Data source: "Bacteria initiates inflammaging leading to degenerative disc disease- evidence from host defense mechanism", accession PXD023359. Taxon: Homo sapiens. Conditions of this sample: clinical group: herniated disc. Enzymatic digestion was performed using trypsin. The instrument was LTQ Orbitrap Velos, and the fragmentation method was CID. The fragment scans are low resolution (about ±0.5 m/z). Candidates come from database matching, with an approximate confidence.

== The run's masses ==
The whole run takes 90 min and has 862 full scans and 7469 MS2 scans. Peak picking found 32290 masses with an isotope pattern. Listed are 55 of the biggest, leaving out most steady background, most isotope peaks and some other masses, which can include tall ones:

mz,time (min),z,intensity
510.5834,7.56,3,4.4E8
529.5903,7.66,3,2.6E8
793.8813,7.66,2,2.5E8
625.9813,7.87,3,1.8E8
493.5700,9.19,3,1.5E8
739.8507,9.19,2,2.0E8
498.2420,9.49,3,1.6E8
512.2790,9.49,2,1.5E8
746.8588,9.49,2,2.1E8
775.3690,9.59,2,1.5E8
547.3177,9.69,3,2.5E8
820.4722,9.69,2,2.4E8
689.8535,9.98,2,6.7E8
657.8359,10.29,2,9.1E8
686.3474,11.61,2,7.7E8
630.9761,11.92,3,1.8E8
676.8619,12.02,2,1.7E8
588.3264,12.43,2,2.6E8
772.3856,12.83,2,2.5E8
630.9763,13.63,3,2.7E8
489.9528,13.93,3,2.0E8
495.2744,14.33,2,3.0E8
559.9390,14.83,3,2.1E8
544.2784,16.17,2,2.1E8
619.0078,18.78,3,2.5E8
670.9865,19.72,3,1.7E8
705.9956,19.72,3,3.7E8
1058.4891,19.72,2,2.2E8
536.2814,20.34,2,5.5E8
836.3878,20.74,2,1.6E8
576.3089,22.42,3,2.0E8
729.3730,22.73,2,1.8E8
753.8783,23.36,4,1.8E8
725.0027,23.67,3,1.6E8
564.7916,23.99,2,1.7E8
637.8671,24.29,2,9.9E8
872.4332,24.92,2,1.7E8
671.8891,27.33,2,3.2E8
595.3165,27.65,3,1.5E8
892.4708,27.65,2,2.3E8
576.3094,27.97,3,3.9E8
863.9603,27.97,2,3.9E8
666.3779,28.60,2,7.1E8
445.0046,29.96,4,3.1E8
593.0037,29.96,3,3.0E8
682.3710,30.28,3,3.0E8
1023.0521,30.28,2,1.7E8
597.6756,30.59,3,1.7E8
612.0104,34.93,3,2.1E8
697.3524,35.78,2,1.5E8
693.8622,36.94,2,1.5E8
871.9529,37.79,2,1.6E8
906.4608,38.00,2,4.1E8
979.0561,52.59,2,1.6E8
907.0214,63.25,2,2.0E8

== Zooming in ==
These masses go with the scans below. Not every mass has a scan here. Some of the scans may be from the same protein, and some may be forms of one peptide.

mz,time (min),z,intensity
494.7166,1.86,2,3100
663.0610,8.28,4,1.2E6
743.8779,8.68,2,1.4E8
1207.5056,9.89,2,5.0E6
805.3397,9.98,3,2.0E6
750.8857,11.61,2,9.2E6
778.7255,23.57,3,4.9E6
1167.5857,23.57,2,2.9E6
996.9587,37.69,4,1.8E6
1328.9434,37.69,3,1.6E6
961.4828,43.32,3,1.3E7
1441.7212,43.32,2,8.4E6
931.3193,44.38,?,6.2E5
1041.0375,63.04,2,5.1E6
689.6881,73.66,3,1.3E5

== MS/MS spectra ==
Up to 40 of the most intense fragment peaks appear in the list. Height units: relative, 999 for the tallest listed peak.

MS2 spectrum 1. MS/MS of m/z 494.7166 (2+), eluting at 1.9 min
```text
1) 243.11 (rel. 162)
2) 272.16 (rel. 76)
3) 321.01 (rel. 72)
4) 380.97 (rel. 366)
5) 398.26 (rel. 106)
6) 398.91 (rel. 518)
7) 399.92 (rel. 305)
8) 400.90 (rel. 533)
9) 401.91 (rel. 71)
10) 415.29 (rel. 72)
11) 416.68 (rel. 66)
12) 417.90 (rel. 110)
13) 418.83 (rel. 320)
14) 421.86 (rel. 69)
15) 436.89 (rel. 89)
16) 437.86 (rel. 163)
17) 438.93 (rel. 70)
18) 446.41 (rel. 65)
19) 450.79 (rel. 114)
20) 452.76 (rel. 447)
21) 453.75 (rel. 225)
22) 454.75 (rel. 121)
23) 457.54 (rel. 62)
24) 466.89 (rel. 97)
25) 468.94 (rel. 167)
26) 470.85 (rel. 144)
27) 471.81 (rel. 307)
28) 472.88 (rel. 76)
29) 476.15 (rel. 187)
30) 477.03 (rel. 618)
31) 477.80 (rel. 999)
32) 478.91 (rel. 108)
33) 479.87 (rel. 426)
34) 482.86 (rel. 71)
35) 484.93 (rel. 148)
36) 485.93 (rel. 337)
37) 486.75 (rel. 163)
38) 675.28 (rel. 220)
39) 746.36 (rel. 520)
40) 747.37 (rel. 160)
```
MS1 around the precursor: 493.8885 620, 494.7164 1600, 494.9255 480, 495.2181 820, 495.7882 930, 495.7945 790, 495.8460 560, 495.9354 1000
Peptide: NQADNC[Propionamide]PR, low, 40%
Protein: Cartilage oligomeric matrix protein (COMP, P49747), if the peptide is right
Fragment assignments:
```text
1) 243.11 (rel. 162) = b2
2) 272.16 (rel. 76) = y2
3) 321.01 (rel. 72) = none
4) 380.97 (rel. 366) = none
5) 398.26 (rel. 106) = none
6) 398.91 (rel. 518) = none
7) 399.92 (rel. 305) = none
8) 400.90 (rel. 533) = none
9) 401.91 (rel. 71) = none
10) 415.29 (rel. 72) = none
11) 416.68 (rel. 66) = none
12) 417.90 (rel. 110) = none
13) 418.83 (rel. 320) = none
14) 421.86 (rel. 69) = none
15) 436.89 (rel. 89) = none
16) 437.86 (rel. 163) = y7²⁺
17) 438.93 (rel. 70) = none
18) 446.41 (rel. 65) = y3
19) 450.79 (rel. 114) = none
20) 452.76 (rel. 447) = none
21) 453.75 (rel. 225) = none
22) 454.75 (rel. 121) = none
23) 457.54 (rel. 62) = none
24) 466.89 (rel. 97) = none
25) 468.94 (rel. 167) = none
26) 470.85 (rel. 144) = none
27) 471.81 (rel. 307) = none
28) 472.88 (rel. 76) = none
29) 476.15 (rel. 187) = none
30) 477.03 (rel. 618) = none
31) 477.80 (rel. 999) = none
32) 478.91 (rel. 108) = none
33) 479.87 (rel. 426) = none
34) 482.86 (rel. 71) = none
35) 484.93 (rel. 148) = none
36) 485.93 (rel. 337) = prec-H2O²⁺
37) 486.75 (rel. 163) = none
38) 675.28 (rel. 220) = y5
39) 746.36 (rel. 520) = y6
40) 747.37 (rel. 160) = y6 isotope
```

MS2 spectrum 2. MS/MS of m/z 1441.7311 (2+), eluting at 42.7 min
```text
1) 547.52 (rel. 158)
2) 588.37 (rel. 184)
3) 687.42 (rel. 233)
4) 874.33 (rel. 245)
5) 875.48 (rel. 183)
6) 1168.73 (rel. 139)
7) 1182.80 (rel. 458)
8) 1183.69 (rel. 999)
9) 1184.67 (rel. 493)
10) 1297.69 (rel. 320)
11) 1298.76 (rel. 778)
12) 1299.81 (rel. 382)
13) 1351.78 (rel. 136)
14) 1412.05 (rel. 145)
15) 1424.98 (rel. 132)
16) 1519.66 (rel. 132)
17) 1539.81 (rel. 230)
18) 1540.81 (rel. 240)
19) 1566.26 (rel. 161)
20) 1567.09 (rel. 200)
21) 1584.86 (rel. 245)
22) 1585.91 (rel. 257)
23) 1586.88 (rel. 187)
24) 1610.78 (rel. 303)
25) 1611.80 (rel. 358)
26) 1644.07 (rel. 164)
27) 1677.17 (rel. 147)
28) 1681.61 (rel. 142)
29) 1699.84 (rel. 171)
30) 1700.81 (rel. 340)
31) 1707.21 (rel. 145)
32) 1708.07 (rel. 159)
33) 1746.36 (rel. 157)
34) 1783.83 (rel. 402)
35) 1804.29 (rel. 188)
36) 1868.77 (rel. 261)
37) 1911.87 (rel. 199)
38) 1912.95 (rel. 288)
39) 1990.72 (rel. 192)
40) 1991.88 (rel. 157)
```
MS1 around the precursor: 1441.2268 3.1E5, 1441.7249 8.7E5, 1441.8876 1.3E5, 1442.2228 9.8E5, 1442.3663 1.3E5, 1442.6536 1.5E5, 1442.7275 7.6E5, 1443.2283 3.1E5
Peptide: AFQTVVLDPEGDAQIDPNWVVLN[Deamidated]QGR, low, 55%; else AFQTVVLDPEGDAQIDPNWVVLNQ[Deamidated]GR, very low, 30%
Protein: Cartilage oligomeric matrix protein (COMP, P49747)
Fragment assignments (first sequence):
```text
1) 547.52 (rel. 158) = b5
2) 588.37 (rel. 184) = y5
3) 687.42 (rel. 233) = y6
4) 874.33 (rel. 245) = none
5) 875.48 (rel. 183) = none
6) 1168.73 (rel. 139) = y21²⁺
7) 1182.80 (rel. 458) = none
8) 1183.69 (rel. 999) = y10
9) 1184.67 (rel. 493) = y10 isotope
10) 1297.69 (rel. 320) = none
11) 1298.76 (rel. 778) = y11
12) 1299.81 (rel. 382) = y11 isotope
13) 1351.78 (rel. 136) = none
14) 1412.05 (rel. 145) = none
15) 1424.98 (rel. 132) = none
16) 1519.66 (rel. 132) = none
17) 1539.81 (rel. 230) = y13
18) 1540.81 (rel. 240) = y13 isotope
19) 1566.26 (rel. 161) = none
20) 1567.09 (rel. 200) = none
21) 1584.86 (rel. 245) = b15
22) 1585.91 (rel. 257) = b15 isotope
23) 1586.88 (rel. 187) = none
24) 1610.78 (rel. 303) = y14
25) 1611.80 (rel. 358) = y14 isotope
26) 1644.07 (rel. 164) = none
27) 1677.17 (rel. 147) = none
28) 1681.61 (rel. 142) = none
29) 1699.84 (rel. 171) = b16
30) 1700.81 (rel. 340) = none
31) 1707.21 (rel. 145) = none
32) 1708.07 (rel. 159) = none
33) 1746.36 (rel. 157) = none
34) 1783.83 (rel. 402) = none
35) 1804.29 (rel. 188) = none
36) 1868.77 (rel. 261) = none
37) 1911.87 (rel. 199) = y17
38) 1912.95 (rel. 288) = y17 isotope
39) 1990.72 (rel. 192) = none
40) 1991.88 (rel. 157) = none
```

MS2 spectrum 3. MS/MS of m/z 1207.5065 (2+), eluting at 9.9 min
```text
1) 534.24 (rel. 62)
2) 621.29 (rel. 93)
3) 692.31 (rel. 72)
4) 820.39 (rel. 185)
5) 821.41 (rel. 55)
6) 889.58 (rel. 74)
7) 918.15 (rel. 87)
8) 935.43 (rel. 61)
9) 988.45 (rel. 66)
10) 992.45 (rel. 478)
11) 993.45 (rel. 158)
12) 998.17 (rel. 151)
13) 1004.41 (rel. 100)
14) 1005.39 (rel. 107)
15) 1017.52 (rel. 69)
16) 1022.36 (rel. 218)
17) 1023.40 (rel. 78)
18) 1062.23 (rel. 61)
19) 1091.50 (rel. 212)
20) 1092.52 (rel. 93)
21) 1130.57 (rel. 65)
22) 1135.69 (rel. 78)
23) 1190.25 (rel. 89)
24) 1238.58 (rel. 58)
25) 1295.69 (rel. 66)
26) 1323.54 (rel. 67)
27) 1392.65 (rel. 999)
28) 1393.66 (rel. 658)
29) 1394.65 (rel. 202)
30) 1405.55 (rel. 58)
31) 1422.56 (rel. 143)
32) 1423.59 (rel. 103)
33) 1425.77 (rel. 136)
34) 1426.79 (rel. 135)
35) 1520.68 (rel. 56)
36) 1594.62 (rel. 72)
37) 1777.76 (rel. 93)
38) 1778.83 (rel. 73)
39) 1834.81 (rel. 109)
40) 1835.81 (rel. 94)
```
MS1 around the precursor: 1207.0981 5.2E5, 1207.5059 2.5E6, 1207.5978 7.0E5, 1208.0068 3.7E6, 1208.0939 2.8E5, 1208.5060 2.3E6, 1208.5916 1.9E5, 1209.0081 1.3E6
Peptide: GSFQC[Carbamidomethyl]GPC[Carbamidomethyl]QPGFVGDQASGC[Carbamidomethyl]QR[Methyl], fairly high, 85%
Protein: Cartilage oligomeric matrix protein (COMP, P49747)
Fragment assignments:
```text
1) 534.24 (rel. 62) = y4
2) 621.29 (rel. 93) = y5
3) 692.31 (rel. 72) = y6
4) 820.39 (rel. 185) = y7
5) 821.41 (rel. 55) = y7 isotope
6) 889.58 (rel. 74) = y16²⁺
7) 918.15 (rel. 87) = y17²⁺
8) 935.43 (rel. 61) = y8
9) 988.45 (rel. 66) = none
10) 992.45 (rel. 478) = y9
11) 993.45 (rel. 158) = y9 isotope
12) 998.17 (rel. 151) = y18²⁺
13) 1004.41 (rel. 100) = b9-H2O
14) 1005.39 (rel. 107) = b9-NH3
15) 1017.52 (rel. 69) = none
16) 1022.36 (rel. 218) = b9
17) 1023.40 (rel. 78) = b9 isotope
18) 1062.23 (rel. 61) = y19²⁺
19) 1091.50 (rel. 212) = y10
20) 1092.52 (rel. 93) = y10 isotope
21) 1130.57 (rel. 65) = none
22) 1135.69 (rel. 78) = y20²⁺
23) 1190.25 (rel. 89) = none
24) 1238.58 (rel. 58) = y11
25) 1295.69 (rel. 66) = y12
26) 1323.54 (rel. 67) = b12
27) 1392.65 (rel. 999) = y13
28) 1393.66 (rel. 658) = y13 isotope
29) 1394.65 (rel. 202) = none
30) 1405.55 (rel. 58) = b13-NH3
31) 1422.56 (rel. 143) = b13
32) 1423.59 (rel. 103) = b13 isotope
33) 1425.77 (rel. 136) = none
34) 1426.79 (rel. 135) = none
35) 1520.68 (rel. 56) = y14
36) 1594.62 (rel. 72) = b15
37) 1777.76 (rel. 93) = y16
38) 1778.83 (rel. 73) = y16 isotope
39) 1834.81 (rel. 109) = y17
40) 1835.81 (rel. 94) = y17 isotope
```

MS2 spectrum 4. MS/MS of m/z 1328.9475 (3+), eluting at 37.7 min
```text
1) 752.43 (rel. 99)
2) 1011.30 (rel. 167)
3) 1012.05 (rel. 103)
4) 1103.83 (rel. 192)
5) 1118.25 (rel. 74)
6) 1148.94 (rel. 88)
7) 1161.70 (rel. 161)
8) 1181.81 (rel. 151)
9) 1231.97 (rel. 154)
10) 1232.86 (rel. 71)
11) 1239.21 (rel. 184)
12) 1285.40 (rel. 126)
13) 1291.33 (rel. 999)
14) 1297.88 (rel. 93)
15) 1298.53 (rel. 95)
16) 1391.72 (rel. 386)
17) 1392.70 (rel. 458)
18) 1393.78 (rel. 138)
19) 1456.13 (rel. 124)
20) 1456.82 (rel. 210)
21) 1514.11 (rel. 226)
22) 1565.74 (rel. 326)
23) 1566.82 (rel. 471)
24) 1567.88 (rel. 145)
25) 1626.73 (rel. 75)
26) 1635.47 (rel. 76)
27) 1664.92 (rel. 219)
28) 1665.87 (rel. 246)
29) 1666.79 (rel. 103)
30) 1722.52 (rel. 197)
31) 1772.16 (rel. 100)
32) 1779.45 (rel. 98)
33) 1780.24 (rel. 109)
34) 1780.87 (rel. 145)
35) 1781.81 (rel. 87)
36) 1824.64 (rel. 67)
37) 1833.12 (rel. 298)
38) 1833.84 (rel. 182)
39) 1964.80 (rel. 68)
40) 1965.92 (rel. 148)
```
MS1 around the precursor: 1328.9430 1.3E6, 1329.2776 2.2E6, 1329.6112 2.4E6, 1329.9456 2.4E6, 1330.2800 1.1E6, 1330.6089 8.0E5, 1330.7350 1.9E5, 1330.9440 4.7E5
Peptide: no confident match

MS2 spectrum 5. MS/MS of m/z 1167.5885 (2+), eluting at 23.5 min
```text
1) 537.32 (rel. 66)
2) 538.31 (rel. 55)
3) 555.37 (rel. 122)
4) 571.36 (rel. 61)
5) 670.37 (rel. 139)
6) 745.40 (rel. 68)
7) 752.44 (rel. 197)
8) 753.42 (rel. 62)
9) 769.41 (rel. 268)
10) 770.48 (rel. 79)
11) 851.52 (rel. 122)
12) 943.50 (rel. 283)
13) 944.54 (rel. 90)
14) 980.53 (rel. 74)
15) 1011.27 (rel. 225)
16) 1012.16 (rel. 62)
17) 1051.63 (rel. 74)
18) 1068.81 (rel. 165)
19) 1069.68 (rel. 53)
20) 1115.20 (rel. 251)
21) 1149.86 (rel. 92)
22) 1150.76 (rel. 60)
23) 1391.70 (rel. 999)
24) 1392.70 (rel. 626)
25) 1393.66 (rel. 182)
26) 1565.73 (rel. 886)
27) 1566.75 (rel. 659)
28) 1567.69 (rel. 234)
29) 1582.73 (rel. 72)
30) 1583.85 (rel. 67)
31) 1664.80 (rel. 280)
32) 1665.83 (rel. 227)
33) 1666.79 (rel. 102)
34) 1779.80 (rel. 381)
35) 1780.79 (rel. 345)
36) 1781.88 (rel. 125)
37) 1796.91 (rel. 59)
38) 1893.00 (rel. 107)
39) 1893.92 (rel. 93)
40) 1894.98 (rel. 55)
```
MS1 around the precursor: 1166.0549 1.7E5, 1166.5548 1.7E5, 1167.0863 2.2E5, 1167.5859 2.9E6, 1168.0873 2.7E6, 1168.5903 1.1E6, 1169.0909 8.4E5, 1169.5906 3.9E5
Peptide: VVDKIDVC[Propionamide]PENAEVTLTDFR, fairly high, 90%
Protein: Cartilage oligomeric matrix protein (COMP, P49747)
Fragment assignments:
```text
1) 537.32 (rel. 66) = b5-H2O
2) 538.31 (rel. 55) = none
3) 555.37 (rel. 122) = b5
4) 571.36 (rel. 61) = none
5) 670.37 (rel. 139) = b6
6) 745.40 (rel. 68) = none
7) 752.44 (rel. 197) = y6 or b7-NH3
8) 753.42 (rel. 62) = none
9) 769.41 (rel. 268) = b7
10) 770.48 (rel. 79) = b7 isotope
11) 851.52 (rel. 122) = y7
12) 943.50 (rel. 283) = b8
13) 944.54 (rel. 90) = b8 isotope
14) 980.53 (rel. 74) = y8
15) 1011.27 (rel. 225) = y17²⁺
16) 1012.16 (rel. 62) = none
17) 1051.63 (rel. 74) = y9
18) 1068.81 (rel. 165) = y18²⁺
19) 1069.68 (rel. 53) = none
20) 1115.20 (rel. 251) = none
21) 1149.86 (rel. 92) = none
22) 1150.76 (rel. 60) = none
23) 1391.70 (rel. 999) = y12
24) 1392.70 (rel. 626) = y12 isotope
25) 1393.66 (rel. 182) = none
26) 1565.73 (rel. 886) = y13
27) 1566.75 (rel. 659) = y13 isotope
28) 1567.69 (rel. 234) = none
29) 1582.73 (rel. 72) = b14
30) 1583.85 (rel. 67) = b14 isotope
31) 1664.80 (rel. 280) = y14
32) 1665.83 (rel. 227) = none
33) 1666.79 (rel. 102) = none
34) 1779.80 (rel. 381) = y15
35) 1780.79 (rel. 345) = y15 isotope
36) 1781.88 (rel. 125) = none
37) 1796.91 (rel. 59) = b16
38) 1893.00 (rel. 107) = y16
39) 1893.92 (rel. 93) = y16 isotope
40) 1894.98 (rel. 55) = none
```

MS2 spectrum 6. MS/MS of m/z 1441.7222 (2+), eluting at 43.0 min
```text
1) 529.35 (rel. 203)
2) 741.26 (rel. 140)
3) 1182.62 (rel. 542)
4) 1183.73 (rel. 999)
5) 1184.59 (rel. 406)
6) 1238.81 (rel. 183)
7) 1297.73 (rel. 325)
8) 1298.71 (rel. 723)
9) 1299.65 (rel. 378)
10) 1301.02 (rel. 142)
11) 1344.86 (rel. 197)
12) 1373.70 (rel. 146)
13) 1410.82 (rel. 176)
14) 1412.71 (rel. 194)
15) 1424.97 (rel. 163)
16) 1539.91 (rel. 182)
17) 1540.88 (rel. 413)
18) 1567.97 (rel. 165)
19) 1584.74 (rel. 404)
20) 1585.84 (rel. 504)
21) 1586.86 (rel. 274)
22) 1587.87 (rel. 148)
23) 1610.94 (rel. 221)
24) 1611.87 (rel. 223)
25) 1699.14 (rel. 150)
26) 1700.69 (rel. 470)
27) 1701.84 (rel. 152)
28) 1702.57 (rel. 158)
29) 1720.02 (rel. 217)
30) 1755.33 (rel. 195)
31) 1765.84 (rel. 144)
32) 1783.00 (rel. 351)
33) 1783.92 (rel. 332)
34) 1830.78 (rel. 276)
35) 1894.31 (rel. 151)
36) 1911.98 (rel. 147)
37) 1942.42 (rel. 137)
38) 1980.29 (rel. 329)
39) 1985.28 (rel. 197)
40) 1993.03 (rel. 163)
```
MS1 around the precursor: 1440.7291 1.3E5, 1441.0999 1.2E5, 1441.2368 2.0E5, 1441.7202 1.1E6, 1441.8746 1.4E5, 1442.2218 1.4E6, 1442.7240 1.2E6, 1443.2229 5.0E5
Peptide: AFQTVVLDPEGDAQ[Deamidated]IDPNWVVLNQGR, fairly high, 85%
Protein: Cartilage oligomeric matrix protein (COMP, P49747)
Fragment assignments:
```text
1) 529.35 (rel. 203) = b5-H2O
2) 741.26 (rel. 140) = none
3) 1182.62 (rel. 542) = y10
4) 1183.73 (rel. 999) = none
5) 1184.59 (rel. 406) = none
6) 1238.81 (rel. 183) = none
7) 1297.73 (rel. 325) = y11
8) 1298.71 (rel. 723) = none
9) 1299.65 (rel. 378) = none
10) 1301.02 (rel. 142) = none
11) 1344.86 (rel. 197) = none
12) 1373.70 (rel. 146) = none
13) 1410.82 (rel. 176) = y12
14) 1412.71 (rel. 194) = none
15) 1424.97 (rel. 163) = none
16) 1539.91 (rel. 182) = y13
17) 1540.88 (rel. 413) = none
18) 1567.97 (rel. 165) = b15-H2O
19) 1584.74 (rel. 404) = none
20) 1585.84 (rel. 504) = b15
21) 1586.86 (rel. 274) = b15 isotope
22) 1587.87 (rel. 148) = none
23) 1610.94 (rel. 221) = y14
24) 1611.87 (rel. 223) = y14 isotope
25) 1699.14 (rel. 150) = none
26) 1700.69 (rel. 470) = b16
27) 1701.84 (rel. 152) = b16 isotope
28) 1702.57 (rel. 158) = none
29) 1720.02 (rel. 217) = none
30) 1755.33 (rel. 195) = none
31) 1765.84 (rel. 144) = y16-NH3
32) 1783.00 (rel. 351) = y16
33) 1783.92 (rel. 332) = y16 isotope
34) 1830.78 (rel. 276) = none
35) 1894.31 (rel. 151) = none
36) 1911.98 (rel. 147) = y17 or b18
37) 1942.42 (rel. 137) = none
38) 1980.29 (rel. 329) = none
39) 1985.28 (rel. 197) = none
40) 1993.03 (rel. 163) = none
```

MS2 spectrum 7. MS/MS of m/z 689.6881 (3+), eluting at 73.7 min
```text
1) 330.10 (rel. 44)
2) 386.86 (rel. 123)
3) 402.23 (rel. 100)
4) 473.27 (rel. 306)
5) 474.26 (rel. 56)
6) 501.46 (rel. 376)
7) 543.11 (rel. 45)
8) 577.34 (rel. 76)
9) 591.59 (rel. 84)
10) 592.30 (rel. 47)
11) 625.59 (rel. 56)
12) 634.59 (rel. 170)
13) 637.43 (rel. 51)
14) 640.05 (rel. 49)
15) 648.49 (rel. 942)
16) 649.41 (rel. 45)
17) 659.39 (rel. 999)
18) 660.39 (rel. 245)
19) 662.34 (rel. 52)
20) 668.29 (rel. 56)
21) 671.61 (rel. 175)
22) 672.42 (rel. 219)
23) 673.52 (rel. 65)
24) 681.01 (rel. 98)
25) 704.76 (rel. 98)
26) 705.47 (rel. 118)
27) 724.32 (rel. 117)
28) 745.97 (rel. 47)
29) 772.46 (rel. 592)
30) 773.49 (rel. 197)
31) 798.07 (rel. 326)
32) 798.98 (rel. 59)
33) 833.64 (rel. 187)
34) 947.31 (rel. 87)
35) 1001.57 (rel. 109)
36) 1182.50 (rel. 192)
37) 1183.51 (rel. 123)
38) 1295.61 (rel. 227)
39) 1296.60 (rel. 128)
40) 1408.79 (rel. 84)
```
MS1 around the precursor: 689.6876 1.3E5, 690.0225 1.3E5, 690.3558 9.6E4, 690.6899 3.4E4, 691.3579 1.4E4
Peptide: LGVFC[Carbamidomethyl]FSQENIIWANLR, fairly high, 90%
Protein: Cartilage oligomeric matrix protein (COMP, P49747)
Fragment assignments:
```text
1) 330.10 (rel. 44) = y5²⁺
2) 386.86 (rel. 123) = y6²⁺
3) 402.23 (rel. 100) = y3
4) 473.27 (rel. 306) = y4
5) 474.26 (rel. 56) = y4 isotope
6) 501.46 (rel. 376) = none
7) 543.11 (rel. 45) = none
8) 577.34 (rel. 76) = b5
9) 591.59 (rel. 84) = b10²⁺
10) 592.30 (rel. 47) = none
11) 625.59 (rel. 56) = none
12) 634.59 (rel. 170) = none
13) 637.43 (rel. 51) = none
14) 640.05 (rel. 49) = none
15) 648.49 (rel. 942) = b11²⁺
16) 649.41 (rel. 45) = none
17) 659.39 (rel. 999) = y5
18) 660.39 (rel. 245) = y5 isotope
19) 662.34 (rel. 52) = none
20) 668.29 (rel. 56) = none
21) 671.61 (rel. 175) = none
22) 672.42 (rel. 219) = y11²⁺
23) 673.52 (rel. 65) = none
24) 681.01 (rel. 98) = none
25) 704.76 (rel. 98) = b12²⁺
26) 705.47 (rel. 118) = none
27) 724.32 (rel. 117) = b6
28) 745.97 (rel. 47) = y12²⁺
29) 772.46 (rel. 592) = y6
30) 773.49 (rel. 197) = y6 isotope
31) 798.07 (rel. 326) = b13²⁺
32) 798.98 (rel. 59) = none
33) 833.64 (rel. 187) = b14²⁺
34) 947.31 (rel. 87) = b16²⁺
35) 1001.57 (rel. 109) = none
36) 1182.50 (rel. 192) = b10
37) 1183.51 (rel. 123) = b10 isotope
38) 1295.61 (rel. 227) = b11
39) 1296.60 (rel. 128) = b11 isotope
40) 1408.79 (rel. 84) = b12
```

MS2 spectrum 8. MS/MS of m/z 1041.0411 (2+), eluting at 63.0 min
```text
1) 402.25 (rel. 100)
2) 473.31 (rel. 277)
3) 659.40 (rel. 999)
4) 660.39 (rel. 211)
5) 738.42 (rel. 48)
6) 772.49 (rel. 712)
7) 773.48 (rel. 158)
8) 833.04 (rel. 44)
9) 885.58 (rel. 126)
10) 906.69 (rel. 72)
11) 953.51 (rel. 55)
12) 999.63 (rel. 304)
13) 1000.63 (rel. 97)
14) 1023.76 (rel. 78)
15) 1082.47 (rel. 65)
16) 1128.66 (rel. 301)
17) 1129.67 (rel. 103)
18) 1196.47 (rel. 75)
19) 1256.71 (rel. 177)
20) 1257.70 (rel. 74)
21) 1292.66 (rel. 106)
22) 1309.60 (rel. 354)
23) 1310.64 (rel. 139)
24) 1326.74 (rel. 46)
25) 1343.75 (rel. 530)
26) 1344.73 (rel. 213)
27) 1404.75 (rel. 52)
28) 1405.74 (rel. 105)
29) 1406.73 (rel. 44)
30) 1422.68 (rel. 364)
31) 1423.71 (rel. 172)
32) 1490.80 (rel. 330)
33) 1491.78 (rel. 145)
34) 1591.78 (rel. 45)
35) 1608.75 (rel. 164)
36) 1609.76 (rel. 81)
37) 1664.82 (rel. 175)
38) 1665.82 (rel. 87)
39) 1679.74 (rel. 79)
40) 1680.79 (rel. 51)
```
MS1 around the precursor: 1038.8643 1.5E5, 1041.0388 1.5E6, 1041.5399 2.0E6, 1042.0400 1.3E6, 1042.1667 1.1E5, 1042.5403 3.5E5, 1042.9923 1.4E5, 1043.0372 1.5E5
Against scan 7, the neutral mass is about 14.03 Da heavier. Shared peaks include that scan's y3, y4, y5 and y6. Moved by the same mass: scan 7's b6 to 738.42, b10 to 1196.47, b11 to 1309.60, b12 to 1422.68.
Peptide: LGVFC[Propionamide]FSQENIIWANLR, fairly high, 90%
Protein: Cartilage oligomeric matrix protein (COMP, P49747)
Fragment assignments:
```text
1) 402.25 (rel. 100) = y3
2) 473.31 (rel. 277) = y4
3) 659.40 (rel. 999) = y5
4) 660.39 (rel. 211) = y5 isotope
5) 738.42 (rel. 48) = b6
6) 772.49 (rel. 712) = y6
7) 773.48 (rel. 158) = y6 isotope
8) 833.04 (rel. 44) = y13²⁺
9) 885.58 (rel. 126) = y7
10) 906.69 (rel. 72) = y14²⁺
11) 953.51 (rel. 55) = b8
12) 999.63 (rel. 304) = y8
13) 1000.63 (rel. 97) = y8 isotope
14) 1023.76 (rel. 78) = none
15) 1082.47 (rel. 65) = b9
16) 1128.66 (rel. 301) = y9
17) 1129.67 (rel. 103) = y9 isotope
18) 1196.47 (rel. 75) = b10
19) 1256.71 (rel. 177) = y10
20) 1257.70 (rel. 74) = y10 isotope
21) 1292.66 (rel. 106) = b11-NH3
22) 1309.60 (rel. 354) = b11
23) 1310.64 (rel. 139) = b11 isotope
24) 1326.74 (rel. 46) = y11-NH3
25) 1343.75 (rel. 530) = y11
26) 1344.73 (rel. 213) = y11 isotope
27) 1404.75 (rel. 52) = b12-H2O
28) 1405.74 (rel. 105) = b12-NH3
29) 1406.73 (rel. 44) = b12-NH3 isotope
30) 1422.68 (rel. 364) = b12
31) 1423.71 (rel. 172) = b12 isotope
32) 1490.80 (rel. 330) = y12
33) 1491.78 (rel. 145) = y12 isotope
34) 1591.78 (rel. 45) = b13-NH3
35) 1608.75 (rel. 164) = b13
36) 1609.76 (rel. 81) = b13 isotope
37) 1664.82 (rel. 175) = y13
38) 1665.82 (rel. 87) = y13 isotope
39) 1679.74 (rel. 79) = b14
40) 1680.79 (rel. 51) = b14 isotope
```

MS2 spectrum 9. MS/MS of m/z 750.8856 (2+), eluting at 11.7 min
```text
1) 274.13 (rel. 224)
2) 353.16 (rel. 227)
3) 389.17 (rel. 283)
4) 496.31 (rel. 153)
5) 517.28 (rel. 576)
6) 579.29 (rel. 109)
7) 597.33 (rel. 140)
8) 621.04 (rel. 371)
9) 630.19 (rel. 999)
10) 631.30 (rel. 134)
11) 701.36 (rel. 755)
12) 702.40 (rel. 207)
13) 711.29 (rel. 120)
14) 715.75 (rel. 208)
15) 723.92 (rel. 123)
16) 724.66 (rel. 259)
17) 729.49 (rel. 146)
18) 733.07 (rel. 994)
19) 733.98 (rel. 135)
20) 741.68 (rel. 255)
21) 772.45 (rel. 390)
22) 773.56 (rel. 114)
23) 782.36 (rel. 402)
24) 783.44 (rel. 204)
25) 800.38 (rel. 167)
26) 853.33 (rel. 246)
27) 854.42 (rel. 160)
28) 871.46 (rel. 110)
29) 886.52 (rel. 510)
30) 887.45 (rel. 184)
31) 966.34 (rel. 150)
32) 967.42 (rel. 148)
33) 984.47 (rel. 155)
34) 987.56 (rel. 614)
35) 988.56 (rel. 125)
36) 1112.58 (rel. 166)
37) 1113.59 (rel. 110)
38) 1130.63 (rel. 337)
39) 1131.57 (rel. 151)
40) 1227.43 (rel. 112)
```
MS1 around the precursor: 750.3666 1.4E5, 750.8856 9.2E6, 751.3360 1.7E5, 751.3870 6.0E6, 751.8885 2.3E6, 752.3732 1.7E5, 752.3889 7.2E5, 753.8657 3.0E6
Peptide: ELQE[Methyl]TNAALQDVR, fairly high, 90%
Protein: Cartilage oligomeric matrix protein (COMP, P49747)
Fragment assignments:
```text
1) 274.13 (rel. 224) = y2
2) 353.16 (rel. 227) = b3-H2O
3) 389.17 (rel. 283) = y3
4) 496.31 (rel. 153) = b4-H2O
5) 517.28 (rel. 576) = y4
6) 579.29 (rel. 109) = none
7) 597.33 (rel. 140) = b5-H2O
8) 621.04 (rel. 371) = y11-H2O²⁺
9) 630.19 (rel. 999) = y5 or y11²⁺
10) 631.30 (rel. 134) = none
11) 701.36 (rel. 755) = y6
12) 702.40 (rel. 207) = y6 isotope
13) 711.29 (rel. 120) = b6-H2O
14) 715.75 (rel. 208) = none
15) 723.92 (rel. 123) = none
16) 724.66 (rel. 259) = none
17) 729.49 (rel. 146) = b6
18) 733.07 (rel. 994) = none
19) 733.98 (rel. 135) = none
20) 741.68 (rel. 255) = none
21) 772.45 (rel. 390) = y7
22) 773.56 (rel. 114) = y7 isotope
23) 782.36 (rel. 402) = b7-H2O
24) 783.44 (rel. 204) = b7-H2O isotope
25) 800.38 (rel. 167) = b7
26) 853.33 (rel. 246) = b8-H2O
27) 854.42 (rel. 160) = none
28) 871.46 (rel. 110) = b8
29) 886.52 (rel. 510) = y8
30) 887.45 (rel. 184) = y8 isotope
31) 966.34 (rel. 150) = none
32) 967.42 (rel. 148) = none
33) 984.47 (rel. 155) = b9
34) 987.56 (rel. 614) = y9
35) 988.56 (rel. 125) = y9 isotope
36) 1112.58 (rel. 166) = b10
37) 1113.59 (rel. 110) = none
38) 1130.63 (rel. 337) = y10
39) 1131.57 (rel. 151) = y10 isotope
40) 1227.43 (rel. 112) = none
```

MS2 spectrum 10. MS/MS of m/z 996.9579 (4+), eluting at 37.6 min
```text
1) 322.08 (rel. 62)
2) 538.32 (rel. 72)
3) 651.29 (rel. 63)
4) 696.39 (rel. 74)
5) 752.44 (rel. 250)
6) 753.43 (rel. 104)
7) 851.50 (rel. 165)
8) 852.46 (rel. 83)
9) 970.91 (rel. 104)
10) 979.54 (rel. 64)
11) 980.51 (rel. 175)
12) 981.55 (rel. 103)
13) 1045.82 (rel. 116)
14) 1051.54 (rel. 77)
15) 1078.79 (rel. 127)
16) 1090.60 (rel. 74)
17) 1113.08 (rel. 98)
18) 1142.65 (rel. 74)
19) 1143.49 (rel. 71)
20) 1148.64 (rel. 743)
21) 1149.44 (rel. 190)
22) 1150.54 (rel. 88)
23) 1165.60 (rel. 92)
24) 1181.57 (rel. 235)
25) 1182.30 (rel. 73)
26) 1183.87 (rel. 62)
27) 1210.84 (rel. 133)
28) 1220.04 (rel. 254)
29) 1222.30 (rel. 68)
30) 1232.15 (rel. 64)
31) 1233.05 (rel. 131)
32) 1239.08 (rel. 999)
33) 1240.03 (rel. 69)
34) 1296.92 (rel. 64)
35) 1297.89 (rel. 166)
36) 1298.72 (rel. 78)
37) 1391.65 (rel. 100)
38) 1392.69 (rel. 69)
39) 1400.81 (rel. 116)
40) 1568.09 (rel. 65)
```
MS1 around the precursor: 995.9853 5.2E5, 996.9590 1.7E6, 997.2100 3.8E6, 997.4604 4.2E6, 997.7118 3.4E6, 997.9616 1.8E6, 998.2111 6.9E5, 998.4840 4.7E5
Peptide: no reliable match

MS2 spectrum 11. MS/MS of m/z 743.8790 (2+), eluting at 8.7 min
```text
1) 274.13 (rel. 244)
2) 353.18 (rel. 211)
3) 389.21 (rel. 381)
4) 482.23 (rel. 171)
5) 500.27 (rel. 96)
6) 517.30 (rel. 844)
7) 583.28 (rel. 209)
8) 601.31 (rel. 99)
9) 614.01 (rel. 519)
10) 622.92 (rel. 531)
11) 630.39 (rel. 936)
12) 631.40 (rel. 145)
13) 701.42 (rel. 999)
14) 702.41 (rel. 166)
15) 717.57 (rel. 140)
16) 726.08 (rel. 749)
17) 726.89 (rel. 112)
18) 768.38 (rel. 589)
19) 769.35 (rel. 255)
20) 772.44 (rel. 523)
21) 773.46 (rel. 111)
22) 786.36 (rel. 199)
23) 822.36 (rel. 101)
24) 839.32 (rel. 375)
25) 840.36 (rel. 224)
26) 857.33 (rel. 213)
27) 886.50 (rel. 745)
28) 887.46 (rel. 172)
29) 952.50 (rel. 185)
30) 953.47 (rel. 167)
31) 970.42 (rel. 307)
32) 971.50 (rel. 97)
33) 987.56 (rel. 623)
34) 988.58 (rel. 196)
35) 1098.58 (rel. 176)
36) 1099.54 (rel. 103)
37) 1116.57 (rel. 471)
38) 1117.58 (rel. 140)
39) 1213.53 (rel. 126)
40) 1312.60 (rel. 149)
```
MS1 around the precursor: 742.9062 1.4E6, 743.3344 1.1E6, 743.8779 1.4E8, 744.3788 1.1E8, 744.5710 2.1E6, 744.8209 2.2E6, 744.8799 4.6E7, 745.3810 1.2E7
Against scan 9, this peptide measures about 14.01 Da lighter. Recurring here: that scan's y2, y3, y4, y6, y7, y8 and y9. Moved by the same mass: scan 9's b7 to 786.36, b8 to 857.33, b9 to 970.42, b10 to 1098.58, y10 to 1116.57.
Peptide: ELQETNAALQDVR, high, 99%
Protein: Cartilage oligomeric matrix protein (COMP, P49747)
Fragment assignments:
```text
1) 274.13 (rel. 244) = y2
2) 353.18 (rel. 211) = b3-H2O
3) 389.21 (rel. 381) = y3
4) 482.23 (rel. 171) = b4-H2O
5) 500.27 (rel. 96) = b4
6) 517.30 (rel. 844) = y4
7) 583.28 (rel. 209) = b5-H2O
8) 601.31 (rel. 99) = b5
9) 614.01 (rel. 519) = y11-H2O²⁺
10) 622.92 (rel. 531) = y11²⁺
11) 630.39 (rel. 936) = y5
12) 631.40 (rel. 145) = y5 isotope
13) 701.42 (rel. 999) = y6
14) 702.41 (rel. 166) = y6 isotope
15) 717.57 (rel. 140) = none
16) 726.08 (rel. 749) = none
17) 726.89 (rel. 112) = none
18) 768.38 (rel. 589) = b7-H2O
19) 769.35 (rel. 255) = none
20) 772.44 (rel. 523) = y7
21) 773.46 (rel. 111) = y7 isotope
22) 786.36 (rel. 199) = b7
23) 822.36 (rel. 101) = none
24) 839.32 (rel. 375) = b8-H2O
25) 840.36 (rel. 224) = none
26) 857.33 (rel. 213) = b8
27) 886.50 (rel. 745) = y8
28) 887.46 (rel. 172) = y8 isotope
29) 952.50 (rel. 185) = b9-H2O
30) 953.47 (rel. 167) = none
31) 970.42 (rel. 307) = b9
32) 971.50 (rel. 97) = b9 isotope
33) 987.56 (rel. 623) = y9
34) 988.58 (rel. 196) = y9 isotope
35) 1098.58 (rel. 176) = b10
36) 1099.54 (rel. 103) = none
37) 1116.57 (rel. 471) = y10
38) 1117.58 (rel. 140) = y10 isotope
39) 1213.53 (rel. 126) = b11
40) 1312.60 (rel. 149) = b12
```

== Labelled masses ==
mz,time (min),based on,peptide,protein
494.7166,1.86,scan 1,NQADNC[Propionamide]PR (only a guess),"COMP, if the peptide is right"
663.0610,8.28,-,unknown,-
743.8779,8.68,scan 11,ELQETNAALQDVR,COMP
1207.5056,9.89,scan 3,GSFQC[Carbamidomethyl]GPC[Carbamidomethyl]QPGFVGDQASGC[Carbamidomethyl]QR[Methyl],COMP
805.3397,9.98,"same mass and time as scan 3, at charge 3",GSFQC[Carbamidomethyl]GPC[Carbamidomethyl]QPGFVGDQASGC[Carbamidomethyl]QR[Methyl],COMP
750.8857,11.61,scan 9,ELQE[Methyl]TNAALQDVR,COMP
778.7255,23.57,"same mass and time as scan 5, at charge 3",VVDKIDVC[Propionamide]PENAEVTLTDFR,COMP
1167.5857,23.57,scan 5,VVDKIDVC[Propionamide]PENAEVTLTDFR,COMP
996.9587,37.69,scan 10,unknown,-
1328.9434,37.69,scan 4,unknown,-
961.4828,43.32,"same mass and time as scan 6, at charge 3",AFQTVVLDPEGDAQ[Deamidated]IDPNWVVLNQGR,COMP
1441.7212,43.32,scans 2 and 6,AFQTVVLDPEGDAQ[Deamidated]IDPNWVVLNQGR,COMP
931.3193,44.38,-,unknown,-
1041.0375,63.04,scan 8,LGVFC[Propionamide]FSQENIIWANLR,COMP
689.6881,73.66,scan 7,LGVFC[Carbamidomethyl]FSQENIIWANLR,COMP

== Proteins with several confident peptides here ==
- Scans 2, 3, 5, 6, 7, 8, 9 and 11: 5 peptides of Cartilage oligomeric matrix protein (COMP, P49747). These scans cover residues 37-49, 202-223, 513-558 and 722-738 of its 757 residues. Scan 1 may belong here too.